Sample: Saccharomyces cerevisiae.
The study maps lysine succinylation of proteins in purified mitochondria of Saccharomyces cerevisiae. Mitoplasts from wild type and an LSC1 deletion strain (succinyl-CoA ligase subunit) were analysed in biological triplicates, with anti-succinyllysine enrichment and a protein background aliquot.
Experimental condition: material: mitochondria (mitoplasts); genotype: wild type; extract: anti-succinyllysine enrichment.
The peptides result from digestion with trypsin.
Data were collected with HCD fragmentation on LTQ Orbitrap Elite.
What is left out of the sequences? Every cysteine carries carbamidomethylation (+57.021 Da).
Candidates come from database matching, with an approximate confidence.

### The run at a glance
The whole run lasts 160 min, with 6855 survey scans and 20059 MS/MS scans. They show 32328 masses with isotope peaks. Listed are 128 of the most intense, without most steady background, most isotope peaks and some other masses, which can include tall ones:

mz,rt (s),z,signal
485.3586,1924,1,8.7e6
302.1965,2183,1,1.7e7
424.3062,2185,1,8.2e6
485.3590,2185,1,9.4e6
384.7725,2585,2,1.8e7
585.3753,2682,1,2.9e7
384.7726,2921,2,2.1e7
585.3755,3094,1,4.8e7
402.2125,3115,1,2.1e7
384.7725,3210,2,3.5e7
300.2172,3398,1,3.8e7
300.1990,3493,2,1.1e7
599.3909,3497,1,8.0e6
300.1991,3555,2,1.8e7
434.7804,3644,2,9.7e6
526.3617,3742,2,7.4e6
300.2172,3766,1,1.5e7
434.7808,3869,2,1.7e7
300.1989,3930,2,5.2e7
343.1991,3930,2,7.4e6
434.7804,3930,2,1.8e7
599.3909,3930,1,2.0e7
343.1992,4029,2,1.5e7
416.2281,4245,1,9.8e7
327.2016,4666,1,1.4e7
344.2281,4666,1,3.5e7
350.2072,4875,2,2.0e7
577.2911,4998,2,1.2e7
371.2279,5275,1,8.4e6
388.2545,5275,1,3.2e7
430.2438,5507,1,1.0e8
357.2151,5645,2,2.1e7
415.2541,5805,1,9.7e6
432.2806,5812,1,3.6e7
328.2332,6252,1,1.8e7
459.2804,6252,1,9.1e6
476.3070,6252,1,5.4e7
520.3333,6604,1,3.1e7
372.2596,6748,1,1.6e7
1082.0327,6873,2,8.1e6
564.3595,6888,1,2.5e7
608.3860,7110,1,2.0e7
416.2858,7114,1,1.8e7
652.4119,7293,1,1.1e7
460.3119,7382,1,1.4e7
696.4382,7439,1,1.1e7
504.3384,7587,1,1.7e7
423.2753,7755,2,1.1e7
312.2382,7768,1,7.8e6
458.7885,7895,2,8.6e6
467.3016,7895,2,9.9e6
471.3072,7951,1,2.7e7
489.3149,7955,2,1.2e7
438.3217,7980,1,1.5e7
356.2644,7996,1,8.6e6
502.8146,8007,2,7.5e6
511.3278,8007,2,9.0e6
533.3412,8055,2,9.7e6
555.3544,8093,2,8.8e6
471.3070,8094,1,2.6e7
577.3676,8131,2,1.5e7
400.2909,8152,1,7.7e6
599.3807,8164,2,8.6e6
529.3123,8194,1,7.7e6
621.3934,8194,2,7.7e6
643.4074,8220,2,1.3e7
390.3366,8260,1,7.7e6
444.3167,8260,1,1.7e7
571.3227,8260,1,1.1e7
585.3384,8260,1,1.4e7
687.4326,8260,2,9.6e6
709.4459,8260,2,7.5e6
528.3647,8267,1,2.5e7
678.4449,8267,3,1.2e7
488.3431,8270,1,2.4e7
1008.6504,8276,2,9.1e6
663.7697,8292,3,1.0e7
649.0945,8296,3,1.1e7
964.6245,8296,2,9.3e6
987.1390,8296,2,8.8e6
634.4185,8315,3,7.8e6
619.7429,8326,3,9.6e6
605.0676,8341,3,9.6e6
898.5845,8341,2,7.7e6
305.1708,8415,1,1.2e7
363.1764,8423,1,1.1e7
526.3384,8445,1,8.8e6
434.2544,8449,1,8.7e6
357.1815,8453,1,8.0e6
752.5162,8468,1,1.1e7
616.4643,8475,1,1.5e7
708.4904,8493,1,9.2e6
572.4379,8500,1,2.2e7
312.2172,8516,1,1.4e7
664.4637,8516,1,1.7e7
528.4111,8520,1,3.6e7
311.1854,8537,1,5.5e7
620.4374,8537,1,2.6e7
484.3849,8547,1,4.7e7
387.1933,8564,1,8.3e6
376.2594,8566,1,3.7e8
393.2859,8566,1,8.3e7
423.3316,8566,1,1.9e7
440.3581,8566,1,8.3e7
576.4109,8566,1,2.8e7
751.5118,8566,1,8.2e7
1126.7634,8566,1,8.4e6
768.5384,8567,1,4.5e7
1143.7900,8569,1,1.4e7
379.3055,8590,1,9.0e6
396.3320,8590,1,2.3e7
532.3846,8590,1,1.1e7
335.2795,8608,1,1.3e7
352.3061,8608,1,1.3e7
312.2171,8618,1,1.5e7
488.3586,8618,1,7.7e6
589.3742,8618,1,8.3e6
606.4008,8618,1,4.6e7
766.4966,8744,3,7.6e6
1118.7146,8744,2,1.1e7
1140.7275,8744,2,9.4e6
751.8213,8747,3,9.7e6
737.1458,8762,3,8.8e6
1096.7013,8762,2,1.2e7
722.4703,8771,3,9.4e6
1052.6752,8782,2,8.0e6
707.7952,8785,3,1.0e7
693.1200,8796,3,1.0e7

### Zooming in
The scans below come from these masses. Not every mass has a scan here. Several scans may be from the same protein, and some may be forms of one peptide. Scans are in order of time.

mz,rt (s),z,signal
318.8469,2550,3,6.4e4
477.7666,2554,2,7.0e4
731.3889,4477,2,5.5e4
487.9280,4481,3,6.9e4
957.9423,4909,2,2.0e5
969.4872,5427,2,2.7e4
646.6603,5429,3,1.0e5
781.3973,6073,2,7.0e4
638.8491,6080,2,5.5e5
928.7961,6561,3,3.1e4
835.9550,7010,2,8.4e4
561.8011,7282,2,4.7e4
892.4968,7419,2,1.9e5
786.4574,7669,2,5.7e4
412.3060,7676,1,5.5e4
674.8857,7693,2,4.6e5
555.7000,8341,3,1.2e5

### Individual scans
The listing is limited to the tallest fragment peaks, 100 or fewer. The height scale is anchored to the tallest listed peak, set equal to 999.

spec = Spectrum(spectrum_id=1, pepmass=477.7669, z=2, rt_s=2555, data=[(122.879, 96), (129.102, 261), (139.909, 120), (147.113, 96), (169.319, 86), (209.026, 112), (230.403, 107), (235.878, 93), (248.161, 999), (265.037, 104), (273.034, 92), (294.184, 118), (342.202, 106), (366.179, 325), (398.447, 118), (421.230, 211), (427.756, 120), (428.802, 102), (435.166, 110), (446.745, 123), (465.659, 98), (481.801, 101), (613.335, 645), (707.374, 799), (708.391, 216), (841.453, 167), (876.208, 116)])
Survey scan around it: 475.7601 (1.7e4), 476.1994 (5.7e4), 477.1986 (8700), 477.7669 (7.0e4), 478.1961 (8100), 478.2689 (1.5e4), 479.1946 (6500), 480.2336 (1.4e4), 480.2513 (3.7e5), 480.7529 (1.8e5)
Interpretation: LK[Succinyl]HIDTK
Est. probability: 90%
Next best: nothing close
Source protein: Rotenone-insensitive NADH-ubiquinone oxidoreductase, mitochondrial (NDI1, P32340)
Fragment assignments:
129.102 → y1-H2O
147.113 → y1
248.161 → y2
342.202 → b2
366.179 → internal K[Succinyl]H
421.230 → y6(2+)
613.335 → y5
707.374 → b5
841.453 → y6

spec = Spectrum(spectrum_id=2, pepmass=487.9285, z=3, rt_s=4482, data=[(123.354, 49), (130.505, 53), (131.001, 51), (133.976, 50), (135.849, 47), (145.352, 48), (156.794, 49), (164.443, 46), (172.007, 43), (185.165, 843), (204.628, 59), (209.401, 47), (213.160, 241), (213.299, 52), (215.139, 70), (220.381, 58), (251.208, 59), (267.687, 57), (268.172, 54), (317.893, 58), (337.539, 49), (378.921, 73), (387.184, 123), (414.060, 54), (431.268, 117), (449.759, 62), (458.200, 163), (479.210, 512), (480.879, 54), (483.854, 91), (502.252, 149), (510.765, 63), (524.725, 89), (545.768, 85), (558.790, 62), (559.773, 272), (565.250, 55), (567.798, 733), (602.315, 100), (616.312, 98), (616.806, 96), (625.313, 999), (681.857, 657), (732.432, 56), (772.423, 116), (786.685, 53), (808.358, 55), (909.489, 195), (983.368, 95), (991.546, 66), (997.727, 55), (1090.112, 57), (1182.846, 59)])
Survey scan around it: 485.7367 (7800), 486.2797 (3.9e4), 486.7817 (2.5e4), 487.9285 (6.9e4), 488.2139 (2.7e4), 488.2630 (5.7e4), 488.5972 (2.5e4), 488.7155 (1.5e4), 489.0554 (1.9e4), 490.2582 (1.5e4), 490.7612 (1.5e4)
Interpretation: VIDPQHSDKPNVL
Est. probability: 99%
Next best: nothing close
Source protein: Rotenone-insensitive NADH-ubiquinone oxidoreductase, mitochondrial (NDI1, P32340)
Fragment assignments:
185.165 → a2
213.160 → b2
502.252 → b9-NH3(2+)
510.765 → b9(2+)
558.790 → y10-H2O(2+)
567.798 → y10(2+)
616.312 → b11(2+)
616.806 → y11-NH3(2+)
625.313 → y11(2+)
681.857 → y12(2+)
772.423 → y7
909.489 → y8

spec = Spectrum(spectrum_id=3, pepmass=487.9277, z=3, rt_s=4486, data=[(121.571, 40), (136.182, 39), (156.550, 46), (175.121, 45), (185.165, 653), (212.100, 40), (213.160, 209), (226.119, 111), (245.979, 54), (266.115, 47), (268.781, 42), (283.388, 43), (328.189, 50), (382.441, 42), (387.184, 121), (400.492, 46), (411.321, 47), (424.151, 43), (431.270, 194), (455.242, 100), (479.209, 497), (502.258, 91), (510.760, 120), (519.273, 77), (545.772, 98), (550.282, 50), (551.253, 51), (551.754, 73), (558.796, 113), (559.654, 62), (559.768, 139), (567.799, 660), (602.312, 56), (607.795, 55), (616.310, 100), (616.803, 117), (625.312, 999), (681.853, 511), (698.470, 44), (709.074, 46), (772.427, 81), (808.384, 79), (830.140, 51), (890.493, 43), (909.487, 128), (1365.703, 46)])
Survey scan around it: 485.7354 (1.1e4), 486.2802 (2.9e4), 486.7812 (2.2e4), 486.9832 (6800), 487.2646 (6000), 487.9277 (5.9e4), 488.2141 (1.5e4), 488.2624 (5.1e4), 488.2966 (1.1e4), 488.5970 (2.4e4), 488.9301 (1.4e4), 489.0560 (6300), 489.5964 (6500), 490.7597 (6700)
Same precursor as scan 2 and at about the same time. The peaks in common include that scan's b2, b9(2+), b11(2+), y7, y8, y10(2+), y11(2+) and y12(2+).
Interpretation: VIDPQHSDKPNVL
Est. probability: 99%
Next best: nothing close
Source protein: Rotenone-insensitive NADH-ubiquinone oxidoreductase, mitochondrial (NDI1, P32340)
Fragment assignments:
185.165 → a2
213.160 → b2
226.119 → internal PQ
328.189 → b3
455.242 → y8(2+)
510.760 → b9(2+)
519.273 → y9(2+)
550.282 → b10-H2O(2+)
558.796 → y10-H2O(2+)
567.799 → y10(2+)
607.795 → b11-NH3(2+)
616.310 → b11(2+)
616.803 → y11-NH3(2+)
625.312 → y11(2+)
681.853 → y12(2+)
772.427 → y7
909.487 → y8

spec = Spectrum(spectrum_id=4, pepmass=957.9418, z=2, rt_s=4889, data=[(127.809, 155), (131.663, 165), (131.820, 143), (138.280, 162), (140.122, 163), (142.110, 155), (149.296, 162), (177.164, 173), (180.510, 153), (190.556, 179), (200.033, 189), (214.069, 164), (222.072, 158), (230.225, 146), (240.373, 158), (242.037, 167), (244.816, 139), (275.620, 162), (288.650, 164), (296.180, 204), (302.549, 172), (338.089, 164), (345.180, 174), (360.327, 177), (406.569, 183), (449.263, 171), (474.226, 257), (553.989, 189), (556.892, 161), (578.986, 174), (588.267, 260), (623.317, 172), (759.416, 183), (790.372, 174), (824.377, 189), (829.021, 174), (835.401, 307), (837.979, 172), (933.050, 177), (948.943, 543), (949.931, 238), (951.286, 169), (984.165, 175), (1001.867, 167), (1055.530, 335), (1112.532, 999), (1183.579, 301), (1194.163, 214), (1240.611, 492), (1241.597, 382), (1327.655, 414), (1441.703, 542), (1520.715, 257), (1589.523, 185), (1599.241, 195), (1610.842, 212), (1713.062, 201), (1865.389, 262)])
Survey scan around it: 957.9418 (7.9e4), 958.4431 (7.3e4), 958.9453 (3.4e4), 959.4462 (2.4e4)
Interpretation: STGVENSGAGPTSFKTM[Oxidation]K[Succinyl]
Est. probability: 50%
Next best: STGVENSGAGPTSFK[Succinyl]TM[Oxidation]K [35%]
These differ only in where the modification sits.
Source protein: Rotenone-insensitive NADH-ubiquinone oxidoreductase, mitochondrial (NDI1, P32340)
Fragment assignments (top candidate):
345.180 → b4
474.226 → b5
588.267 → b6
623.317 → y4
835.401 → y15(2+)
948.943 → prec-H2O(2+)
1055.530 → y8
1112.532 → y9
1183.579 → y10
1240.611 → y11
1327.655 → y12
1441.703 → y13

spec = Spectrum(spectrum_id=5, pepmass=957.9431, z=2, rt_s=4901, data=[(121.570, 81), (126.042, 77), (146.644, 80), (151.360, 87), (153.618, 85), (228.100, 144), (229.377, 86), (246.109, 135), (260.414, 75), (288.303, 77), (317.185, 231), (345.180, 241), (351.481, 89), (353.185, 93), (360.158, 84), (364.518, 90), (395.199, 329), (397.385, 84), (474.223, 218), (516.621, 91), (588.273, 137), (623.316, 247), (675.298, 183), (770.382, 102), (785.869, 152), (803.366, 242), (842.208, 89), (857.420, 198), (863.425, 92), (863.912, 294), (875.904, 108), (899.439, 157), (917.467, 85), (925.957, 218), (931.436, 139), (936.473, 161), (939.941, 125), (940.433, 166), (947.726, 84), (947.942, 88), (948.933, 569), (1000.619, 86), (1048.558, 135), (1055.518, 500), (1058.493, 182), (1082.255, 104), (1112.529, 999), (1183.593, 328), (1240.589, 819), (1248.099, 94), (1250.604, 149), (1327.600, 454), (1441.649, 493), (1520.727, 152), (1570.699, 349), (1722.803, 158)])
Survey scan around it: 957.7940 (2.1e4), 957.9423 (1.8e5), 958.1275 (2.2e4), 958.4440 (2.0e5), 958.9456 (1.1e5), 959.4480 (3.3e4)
Interpretation: STGVENSGAGPTSFK[Succinyl]TM[Oxidation]K
Est. probability: 98%
Next best: nothing close
Source protein: Rotenone-insensitive NADH-ubiquinone oxidoreductase, mitochondrial (NDI1, P32340)
Fragment assignments:
228.100 → b3-H2O
246.109 → b3
317.185 → a4
345.180 → b4
395.199 → y3
474.223 → b5
588.273 → b6
623.316 → y4
675.298 → b7
770.382 → y5
785.869 → y14(2+)
803.366 → b9
857.420 → y6
863.912 → y16(2+)
875.904 → b17-H2O(2+)
940.433 → y7-H2O
948.933 → prec-H2O(2+)
1055.518 → y8
1058.493 → b12
1112.529 → y9
1183.593 → y10
1240.589 → y11
1327.600 → y12
1441.649 → y13
1520.727 → b15
1570.699 → y14

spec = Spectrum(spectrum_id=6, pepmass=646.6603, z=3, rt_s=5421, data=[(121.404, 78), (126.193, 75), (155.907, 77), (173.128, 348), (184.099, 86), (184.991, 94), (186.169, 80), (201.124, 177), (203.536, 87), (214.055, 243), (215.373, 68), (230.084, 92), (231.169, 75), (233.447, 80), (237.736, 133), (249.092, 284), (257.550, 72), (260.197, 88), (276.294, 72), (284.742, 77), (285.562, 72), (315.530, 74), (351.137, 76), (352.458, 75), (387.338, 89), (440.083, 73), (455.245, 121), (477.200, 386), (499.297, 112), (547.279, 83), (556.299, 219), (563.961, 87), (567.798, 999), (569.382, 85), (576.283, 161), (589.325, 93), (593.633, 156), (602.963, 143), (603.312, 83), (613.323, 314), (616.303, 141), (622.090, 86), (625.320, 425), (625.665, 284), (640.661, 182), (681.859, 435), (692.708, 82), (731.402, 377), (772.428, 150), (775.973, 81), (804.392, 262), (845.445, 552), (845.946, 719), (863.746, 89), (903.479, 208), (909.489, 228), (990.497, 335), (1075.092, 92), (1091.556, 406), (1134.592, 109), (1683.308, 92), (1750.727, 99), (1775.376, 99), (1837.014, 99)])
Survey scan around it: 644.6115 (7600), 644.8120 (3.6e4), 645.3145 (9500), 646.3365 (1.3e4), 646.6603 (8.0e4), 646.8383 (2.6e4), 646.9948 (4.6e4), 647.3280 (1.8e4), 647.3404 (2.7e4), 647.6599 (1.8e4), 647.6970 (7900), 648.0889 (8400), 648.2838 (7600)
Compared with scan 2, the neutral mass is about 476.20 Da heavier. The peaks in common include scan 2's y7, y8, y10(2+), y11(2+) and y12(2+).
Interpretation: TM[Oxidation]K[Succinyl]VIDPQHSDKPNVL
Est. probability: 90%
Next best: nothing close
Source protein: Rotenone-insensitive NADH-ubiquinone oxidoreductase, mitochondrial (NDI1, P32340)
Fragment assignments:
231.169 → y2
249.092 → b2
455.245 → y8(2+)
477.200 → b3
556.299 → internal K[Succinyl]VID
567.798 → y10(2+)
576.283 → b4
616.303 → y11-H2O(2+)
625.320 → y11(2+)
640.661 → prec-H2O(3+)
681.859 → y12(2+)
731.402 → y13(2+)
772.428 → y7
804.392 → b6
845.445 → y14(2+)
845.946 → y14(2+) M+1
909.489 → y8
1134.592 → y10

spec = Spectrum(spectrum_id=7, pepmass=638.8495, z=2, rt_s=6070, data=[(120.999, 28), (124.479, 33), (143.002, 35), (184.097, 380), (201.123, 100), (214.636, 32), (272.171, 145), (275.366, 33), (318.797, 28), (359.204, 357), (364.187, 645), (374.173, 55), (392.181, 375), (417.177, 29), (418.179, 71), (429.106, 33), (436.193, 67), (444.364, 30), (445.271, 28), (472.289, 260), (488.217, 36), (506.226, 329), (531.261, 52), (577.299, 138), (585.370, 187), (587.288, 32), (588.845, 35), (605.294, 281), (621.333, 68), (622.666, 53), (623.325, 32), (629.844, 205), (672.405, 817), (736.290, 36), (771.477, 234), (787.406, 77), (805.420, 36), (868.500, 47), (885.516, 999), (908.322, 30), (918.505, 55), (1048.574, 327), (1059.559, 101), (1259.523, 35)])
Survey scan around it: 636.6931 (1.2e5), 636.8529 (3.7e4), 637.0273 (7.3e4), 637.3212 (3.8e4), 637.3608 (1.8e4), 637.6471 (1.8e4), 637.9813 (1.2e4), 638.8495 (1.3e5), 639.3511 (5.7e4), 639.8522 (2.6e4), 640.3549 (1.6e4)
Interpretation: K[Succinyl]YNVSIISPR
Est. probability: 99%
Next best: nothing close
Source protein: Rotenone-insensitive NADH-ubiquinone oxidoreductase, mitochondrial (NDI1, P32340)
Fragment assignments:
201.123 → a1
272.171 → y2
359.204 → y3
364.187 → a2
374.173 → b2-H2O
392.181 → b2
472.289 → y4
488.217 → b3-H2O
506.226 → b3
577.299 → a4
585.370 → y5
587.288 → b4-H2O
605.294 → b4
629.844 → prec-H2O(2+)
672.405 → y6
771.477 → y7
787.406 → b6-H2O
805.420 → b6
868.500 → y8-NH3
885.516 → y8
918.505 → b7
1048.574 → y9

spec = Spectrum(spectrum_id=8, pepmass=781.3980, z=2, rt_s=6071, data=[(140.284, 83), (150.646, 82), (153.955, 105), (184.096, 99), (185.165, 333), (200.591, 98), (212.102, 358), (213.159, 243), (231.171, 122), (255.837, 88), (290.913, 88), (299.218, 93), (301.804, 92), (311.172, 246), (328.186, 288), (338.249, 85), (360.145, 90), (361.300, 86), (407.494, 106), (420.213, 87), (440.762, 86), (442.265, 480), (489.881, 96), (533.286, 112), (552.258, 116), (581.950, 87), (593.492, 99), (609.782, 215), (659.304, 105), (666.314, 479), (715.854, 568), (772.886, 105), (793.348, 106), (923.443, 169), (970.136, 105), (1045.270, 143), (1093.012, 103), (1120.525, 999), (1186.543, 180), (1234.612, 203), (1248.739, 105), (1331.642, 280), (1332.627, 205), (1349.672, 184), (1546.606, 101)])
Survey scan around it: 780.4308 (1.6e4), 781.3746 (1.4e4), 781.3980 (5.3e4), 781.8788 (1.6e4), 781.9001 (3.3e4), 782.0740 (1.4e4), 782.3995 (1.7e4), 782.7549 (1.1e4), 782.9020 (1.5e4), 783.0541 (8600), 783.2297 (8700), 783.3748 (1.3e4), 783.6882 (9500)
Interpretation: VIDPQHSDK[Succinyl]PNVL
Est. probability: 40%
Next best: something unlisted [60%]
Source protein: Rotenone-insensitive NADH-ubiquinone oxidoreductase, mitochondrial (NDI1, P32340), if the peptide is right
Fragment assignments:
185.165 → a2
212.102 → internal PN
213.159 → b2
231.171 → y2
311.172 → internal PNV
328.186 → b3
442.265 → y4
552.258 → b9-NH3(2+)
666.314 → b11(2+)
715.854 → b12(2+)
772.886 → prec-NH3(2+)
793.348 → internal PQHSDK[Succinyl]
1120.525 → b9
1234.612 → y10

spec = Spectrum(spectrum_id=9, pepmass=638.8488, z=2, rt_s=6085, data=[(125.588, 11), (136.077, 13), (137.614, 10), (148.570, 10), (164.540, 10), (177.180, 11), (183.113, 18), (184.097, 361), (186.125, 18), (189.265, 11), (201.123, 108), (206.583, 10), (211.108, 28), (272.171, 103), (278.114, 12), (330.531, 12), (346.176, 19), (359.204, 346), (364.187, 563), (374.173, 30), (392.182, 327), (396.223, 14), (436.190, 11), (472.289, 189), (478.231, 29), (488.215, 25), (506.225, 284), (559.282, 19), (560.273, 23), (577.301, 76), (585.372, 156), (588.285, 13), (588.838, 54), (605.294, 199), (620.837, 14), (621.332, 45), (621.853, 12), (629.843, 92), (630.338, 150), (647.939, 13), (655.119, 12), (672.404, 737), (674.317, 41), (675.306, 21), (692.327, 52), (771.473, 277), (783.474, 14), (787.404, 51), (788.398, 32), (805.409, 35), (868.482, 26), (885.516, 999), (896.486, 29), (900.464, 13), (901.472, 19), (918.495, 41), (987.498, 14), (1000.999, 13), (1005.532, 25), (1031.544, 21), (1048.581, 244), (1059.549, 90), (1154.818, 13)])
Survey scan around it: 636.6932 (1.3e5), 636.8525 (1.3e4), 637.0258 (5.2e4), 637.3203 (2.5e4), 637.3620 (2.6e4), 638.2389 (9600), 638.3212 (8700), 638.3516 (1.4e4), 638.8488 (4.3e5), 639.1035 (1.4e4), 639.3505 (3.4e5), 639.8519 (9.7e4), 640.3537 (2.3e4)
The same precursor as scan 7 and at about the same time. Shared peaks include scan 7's y2, y3, y4, y5, y6, y7, y8 and y9.
Interpretation: K[Succinyl]YNVSIISPR
Est. probability: 99%
Next best: nothing close
Source protein: Rotenone-insensitive NADH-ubiquinone oxidoreductase, mitochondrial (NDI1, P32340)
Fragment assignments:
136.077 → Y immonium
201.123 → a1
272.171 → y2
278.114 → internal YN
359.204 → y3
364.187 → a2
374.173 → b2-H2O
392.182 → b2
472.289 → y4
478.231 → a3
488.215 → b3-H2O
506.225 → b3
577.301 → a4
585.372 → y5
605.294 → b4
629.843 → prec-H2O(2+)
630.338 → prec-NH3(2+)
672.404 → y6
674.317 → b5-H2O
692.327 → b5
771.473 → y7
787.404 → b6-H2O
805.409 → b6
868.482 → y8-NH3
885.516 → y8
901.472 → b7-NH3
918.495 → b7
1005.532 → b8
1031.544 → y9-NH3
1048.581 → y9

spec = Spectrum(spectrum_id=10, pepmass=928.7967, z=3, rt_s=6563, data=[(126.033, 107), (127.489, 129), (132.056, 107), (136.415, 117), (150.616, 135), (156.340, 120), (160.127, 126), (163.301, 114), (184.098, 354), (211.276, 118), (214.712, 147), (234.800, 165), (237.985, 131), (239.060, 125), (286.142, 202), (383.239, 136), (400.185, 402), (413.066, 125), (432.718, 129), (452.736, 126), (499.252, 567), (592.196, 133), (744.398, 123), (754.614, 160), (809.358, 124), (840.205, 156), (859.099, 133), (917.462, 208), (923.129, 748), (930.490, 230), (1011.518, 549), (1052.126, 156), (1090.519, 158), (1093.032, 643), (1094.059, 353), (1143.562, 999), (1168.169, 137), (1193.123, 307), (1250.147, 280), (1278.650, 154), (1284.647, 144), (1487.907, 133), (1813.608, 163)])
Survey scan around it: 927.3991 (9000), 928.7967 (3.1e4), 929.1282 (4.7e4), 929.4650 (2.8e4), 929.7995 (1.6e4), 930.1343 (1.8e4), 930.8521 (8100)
Interpretation: K[Succinyl]GNVTYYEAEATSINPDRNTVTIK
Est. probability: 90%
Next best: nothing close
Source protein: Rotenone-insensitive NADH-ubiquinone oxidoreductase, mitochondrial (NDI1, P32340)
Fragment assignments:
286.142 → b2
400.185 → b3
499.252 → b4
923.129 → prec-NH3(3+)
1011.518 → y18(2+)
1093.032 → y19(2+)
1143.562 → y20(2+)
1193.123 → y21(2+)
1250.147 → y22(2+)
1278.650 → y23(2+)

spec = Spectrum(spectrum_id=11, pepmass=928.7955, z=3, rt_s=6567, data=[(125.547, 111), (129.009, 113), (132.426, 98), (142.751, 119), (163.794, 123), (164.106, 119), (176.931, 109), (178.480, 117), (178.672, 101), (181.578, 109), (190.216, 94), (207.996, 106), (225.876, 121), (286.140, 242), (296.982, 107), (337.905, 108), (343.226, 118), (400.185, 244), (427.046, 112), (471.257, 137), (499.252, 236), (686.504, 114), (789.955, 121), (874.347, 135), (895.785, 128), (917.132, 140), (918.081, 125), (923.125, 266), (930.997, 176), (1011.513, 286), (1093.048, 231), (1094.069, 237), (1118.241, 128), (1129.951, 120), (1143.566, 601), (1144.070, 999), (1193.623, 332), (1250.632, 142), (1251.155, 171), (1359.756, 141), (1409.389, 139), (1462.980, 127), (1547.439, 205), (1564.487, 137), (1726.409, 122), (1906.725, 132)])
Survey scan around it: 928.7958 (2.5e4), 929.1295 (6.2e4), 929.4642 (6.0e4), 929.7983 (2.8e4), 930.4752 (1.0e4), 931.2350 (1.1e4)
The same precursor as scan 10 and at about the same time. Recurring here: that scan's b2, b3, b4, y18(2+), y19(2+) and y20(2+).
Interpretation: K[Succinyl]GNVTYYEAEATSINPDRNTVTIK
Est. probability: 60%
Next best: something unlisted [40%]
Source protein: Rotenone-insensitive NADH-ubiquinone oxidoreductase, mitochondrial (NDI1, P32340), if the peptide is right
Fragment assignments:
286.140 → b2
400.185 → b3
471.257 → a4
499.252 → b4
923.125 → prec-NH3(3+)
1011.513 → y18(2+)
1093.048 → y19(2+)
1143.566 → y20(2+)
1144.070 → y20(2+) M+1

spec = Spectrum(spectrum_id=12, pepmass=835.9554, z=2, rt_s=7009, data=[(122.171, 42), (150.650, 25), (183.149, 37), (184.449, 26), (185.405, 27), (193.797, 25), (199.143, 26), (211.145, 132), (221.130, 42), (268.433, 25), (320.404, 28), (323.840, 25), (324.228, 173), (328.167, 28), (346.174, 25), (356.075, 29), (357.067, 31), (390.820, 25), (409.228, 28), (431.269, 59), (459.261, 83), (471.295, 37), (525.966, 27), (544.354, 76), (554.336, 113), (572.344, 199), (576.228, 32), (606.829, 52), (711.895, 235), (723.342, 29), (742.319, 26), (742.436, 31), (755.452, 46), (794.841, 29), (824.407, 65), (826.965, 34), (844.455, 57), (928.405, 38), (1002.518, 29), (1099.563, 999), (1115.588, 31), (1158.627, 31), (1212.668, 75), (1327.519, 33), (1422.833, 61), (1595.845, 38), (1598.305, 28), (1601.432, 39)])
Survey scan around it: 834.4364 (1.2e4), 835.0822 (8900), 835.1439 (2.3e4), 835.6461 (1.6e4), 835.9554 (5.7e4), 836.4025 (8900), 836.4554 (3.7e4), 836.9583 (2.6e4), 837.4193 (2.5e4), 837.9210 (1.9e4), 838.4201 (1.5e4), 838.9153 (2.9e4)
Interpretation: FTPLLPSAPVGTVDEK
Est. probability: 90%
Next best: nothing close
Source protein: Rotenone-insensitive NADH-ubiquinone oxidoreductase, mitochondrial (NDI1, P32340)
Fragment assignments:
183.149 → internal PL-CO
211.145 → internal PL
221.130 → a2
324.228 → internal PLL
328.167 → b3-H2O
346.174 → b3
431.269 → a4
459.261 → b4
544.354 → a5
554.336 → b5-H2O
572.344 → b5
606.829 → y12(2+)
711.895 → y14(2+)
826.965 → prec-H2O(2+)
844.455 → y8
1002.518 → y10
1099.563 → y11
1212.668 → y12

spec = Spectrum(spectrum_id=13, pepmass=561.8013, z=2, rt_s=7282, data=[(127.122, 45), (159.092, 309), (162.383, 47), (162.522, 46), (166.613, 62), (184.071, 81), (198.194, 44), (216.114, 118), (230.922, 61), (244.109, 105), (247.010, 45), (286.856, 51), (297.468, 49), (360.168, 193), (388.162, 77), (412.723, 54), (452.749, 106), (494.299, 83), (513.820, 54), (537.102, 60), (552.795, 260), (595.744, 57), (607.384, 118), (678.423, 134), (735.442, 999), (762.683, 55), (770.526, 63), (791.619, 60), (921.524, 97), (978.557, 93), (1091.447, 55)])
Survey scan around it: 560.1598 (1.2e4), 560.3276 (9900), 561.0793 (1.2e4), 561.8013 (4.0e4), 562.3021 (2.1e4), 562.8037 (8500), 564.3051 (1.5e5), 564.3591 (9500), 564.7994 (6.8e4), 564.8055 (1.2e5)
Interpretation: GSGWGAISFLK
Est. probability: 99%
Next best: nothing close
Source protein: Rotenone-insensitive NADH-ubiquinone oxidoreductase, mitochondrial (NDI1, P32340)
Fragment assignments:
159.092 → W immonium
184.071 → b3-H2O
216.114 → internal GW-CO
244.109 → internal GW
360.168 → a4
388.162 → b4
452.749 → y8-NH3(2+)
494.299 → y4
552.795 → prec-H2O(2+)
607.384 → y5
678.423 → y6
735.442 → y7
921.524 → y8
978.557 → y9

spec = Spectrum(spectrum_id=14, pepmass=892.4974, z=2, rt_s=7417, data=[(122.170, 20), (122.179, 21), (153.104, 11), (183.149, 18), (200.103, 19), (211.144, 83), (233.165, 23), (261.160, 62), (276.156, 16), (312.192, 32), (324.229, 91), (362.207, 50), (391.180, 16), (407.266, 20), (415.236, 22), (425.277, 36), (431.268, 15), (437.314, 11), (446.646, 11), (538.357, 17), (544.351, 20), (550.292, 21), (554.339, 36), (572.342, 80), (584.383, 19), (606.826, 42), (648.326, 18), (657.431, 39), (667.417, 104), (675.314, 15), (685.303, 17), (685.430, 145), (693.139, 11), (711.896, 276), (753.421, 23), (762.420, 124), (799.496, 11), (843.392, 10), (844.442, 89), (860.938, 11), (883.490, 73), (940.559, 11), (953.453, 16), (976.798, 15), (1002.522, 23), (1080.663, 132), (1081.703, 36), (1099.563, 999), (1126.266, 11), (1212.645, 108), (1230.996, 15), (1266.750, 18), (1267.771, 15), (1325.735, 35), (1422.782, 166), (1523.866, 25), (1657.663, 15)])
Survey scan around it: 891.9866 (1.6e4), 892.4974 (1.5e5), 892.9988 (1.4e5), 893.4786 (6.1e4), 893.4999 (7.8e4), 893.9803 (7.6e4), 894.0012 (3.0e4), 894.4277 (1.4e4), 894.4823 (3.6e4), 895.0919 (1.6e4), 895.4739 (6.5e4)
Compared with scan 12, this peptide measures about 113.08 Da heavier. The peaks in common include scan 12's y8, y10, y11, y12, y12(2+) and y14(2+). Shifted by that mass: that scan's b4 to 572.342 (b5 here), b5 to 685.430 (b6 here).
Interpretation: LFTPLLPSAPVGTVDEK
Est. probability: 99%
Next best: nothing close
Source protein: Rotenone-insensitive NADH-ubiquinone oxidoreductase, mitochondrial (NDI1, P32340)
Fragment assignments:
183.149 → internal PL-CO
211.144 → internal PL
233.165 → a2
261.160 → b2
276.156 → y2
312.192 → internal TPL
324.229 → internal PLL
362.207 → b3
391.180 → y3
425.277 → internal TPLL
544.351 → a5
550.292 → y11(2+)
554.339 → b5-H2O
572.342 → b5
606.826 → y12(2+)
648.326 → y6
657.431 → a6
667.417 → b6-H2O
685.430 → b6
711.896 → y14(2+)
753.421 → y15-H2O(2+)
762.420 → y15(2+)
844.442 → y8
883.490 → prec-H2O(2+)
940.559 → b9
1002.522 → y10
1099.563 → y11
1212.645 → y12
1325.735 → y13
1422.782 → y14

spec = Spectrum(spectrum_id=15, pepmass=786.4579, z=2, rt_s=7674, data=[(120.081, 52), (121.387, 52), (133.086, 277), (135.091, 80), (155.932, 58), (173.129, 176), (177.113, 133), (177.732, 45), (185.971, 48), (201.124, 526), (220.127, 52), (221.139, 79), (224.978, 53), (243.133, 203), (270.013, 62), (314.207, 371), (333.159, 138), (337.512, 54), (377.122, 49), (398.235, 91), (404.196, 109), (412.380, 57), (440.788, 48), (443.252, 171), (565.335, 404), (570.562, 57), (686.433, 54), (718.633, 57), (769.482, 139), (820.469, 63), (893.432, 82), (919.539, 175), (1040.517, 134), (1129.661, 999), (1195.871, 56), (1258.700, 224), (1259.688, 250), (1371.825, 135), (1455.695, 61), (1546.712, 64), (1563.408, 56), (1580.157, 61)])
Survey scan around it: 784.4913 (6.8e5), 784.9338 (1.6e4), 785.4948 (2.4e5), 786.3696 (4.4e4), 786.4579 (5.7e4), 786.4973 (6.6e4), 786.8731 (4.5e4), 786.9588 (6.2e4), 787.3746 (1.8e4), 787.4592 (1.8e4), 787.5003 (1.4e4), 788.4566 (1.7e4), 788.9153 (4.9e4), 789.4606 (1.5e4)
Interpretation: SIIEPIVNFALKK[Succinyl]
Est. probability: 45%
Next best: SIIEPIVNFALK[Succinyl]K [45%]
These differ only in where the modification sits.
Source protein: Rotenone-insensitive NADH-ubiquinone oxidoreductase, mitochondrial (NDI1, P32340)
Fragment assignments (top candidate):
120.081 → F immonium
173.129 → a2
201.124 → b2
243.133 → internal IE
314.207 → b3
333.159 → internal NFA
443.252 → b4
565.335 → y9(2+)
820.469 → y6
919.539 → y7
1129.661 → y9
1258.700 → y10

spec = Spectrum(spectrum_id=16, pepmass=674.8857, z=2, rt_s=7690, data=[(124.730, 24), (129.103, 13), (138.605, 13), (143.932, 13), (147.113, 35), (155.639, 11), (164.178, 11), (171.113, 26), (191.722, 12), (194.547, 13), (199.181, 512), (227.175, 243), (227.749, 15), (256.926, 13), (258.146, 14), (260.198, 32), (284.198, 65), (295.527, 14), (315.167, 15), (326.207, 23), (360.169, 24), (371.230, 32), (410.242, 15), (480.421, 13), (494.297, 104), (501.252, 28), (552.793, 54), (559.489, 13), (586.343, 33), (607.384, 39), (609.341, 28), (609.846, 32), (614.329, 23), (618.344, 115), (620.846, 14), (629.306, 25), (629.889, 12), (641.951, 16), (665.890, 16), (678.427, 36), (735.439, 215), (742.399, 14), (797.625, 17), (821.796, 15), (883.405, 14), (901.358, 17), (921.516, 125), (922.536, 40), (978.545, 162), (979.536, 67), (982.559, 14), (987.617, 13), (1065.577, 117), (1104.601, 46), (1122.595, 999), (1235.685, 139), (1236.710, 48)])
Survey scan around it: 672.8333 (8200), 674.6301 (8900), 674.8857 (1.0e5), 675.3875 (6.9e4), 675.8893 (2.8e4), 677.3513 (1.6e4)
Relative to scan 13, this peptide measures about 226.17 Da heavier. Recurring here: scan 13's y4, y5, y6, y7, y8 and y9. Moved by the same mass: scan 13's b4 to 614.329 (b6 here).
Interpretation: ILGSGWGAISFLK
Est. probability: 99%
Next best: nothing close
Source protein: Rotenone-insensitive NADH-ubiquinone oxidoreductase, mitochondrial (NDI1, P32340)
Fragment assignments:
129.103 → y1-H2O
147.113 → y1
171.113 → internal LG
199.181 → a2
227.175 → b2
258.146 → internal LGS
260.198 → y2
284.198 → b3
315.167 → internal LGSG
371.230 → b4
410.242 → b5-H2O
494.297 → y4
552.793 → y11-H2O(2+)
607.384 → y5
609.341 → y12-H2O(2+)
609.846 → y12-H2O(2+) M+1
614.329 → b6
618.344 → y12(2+)
665.890 → prec-H2O(2+)
678.427 → y6
735.439 → y7
742.399 → b8
921.516 → y8
978.545 → y9
1065.577 → y10
1122.595 → y11
1235.685 → y12

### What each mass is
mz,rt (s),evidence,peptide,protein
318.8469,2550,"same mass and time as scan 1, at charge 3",LK[Succinyl]HIDTK,NDI1
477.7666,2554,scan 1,LK[Succinyl]HIDTK,NDI1
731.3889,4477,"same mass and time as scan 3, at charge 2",VIDPQHSDKPNVL,NDI1
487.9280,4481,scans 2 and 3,VIDPQHSDKPNVL,NDI1
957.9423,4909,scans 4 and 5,STGVENSGAGPTSFK[Succinyl]TM[Oxidation]K,NDI1
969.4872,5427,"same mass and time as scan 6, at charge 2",TM[Oxidation]K[Succinyl]VIDPQHSDKPNVL,NDI1
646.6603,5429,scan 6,TM[Oxidation]K[Succinyl]VIDPQHSDKPNVL,NDI1
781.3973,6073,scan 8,VIDPQHSDK[Succinyl]PNVL (only a guess),"NDI1, if the peptide is right"
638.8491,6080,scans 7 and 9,K[Succinyl]YNVSIISPR,NDI1
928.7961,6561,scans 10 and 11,K[Succinyl]GNVTYYEAEATSINPDRNTVTIK,NDI1
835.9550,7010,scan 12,FTPLLPSAPVGTVDEK,NDI1
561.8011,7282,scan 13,GSGWGAISFLK,NDI1
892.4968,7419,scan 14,LFTPLLPSAPVGTVDEK,NDI1
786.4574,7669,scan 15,SIIEPIVNFALKK[Succinyl] (site uncertain),NDI1
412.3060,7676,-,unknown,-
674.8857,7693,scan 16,ILGSGWGAISFLK,NDI1
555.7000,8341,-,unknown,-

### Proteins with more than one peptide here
- Scans 1, 2, 3, 4, 5, 6, 7, 9, 10, 12, 13, 14, 15 and 16: 11 peptides of Rotenone-insensitive NADH-ubiquinone oxidoreductase, mitochondrial (NDI1, P32340). These scans cover residues 27-85 and 89-142 of its 513 residues. Scans 8 and 11 may belong here too.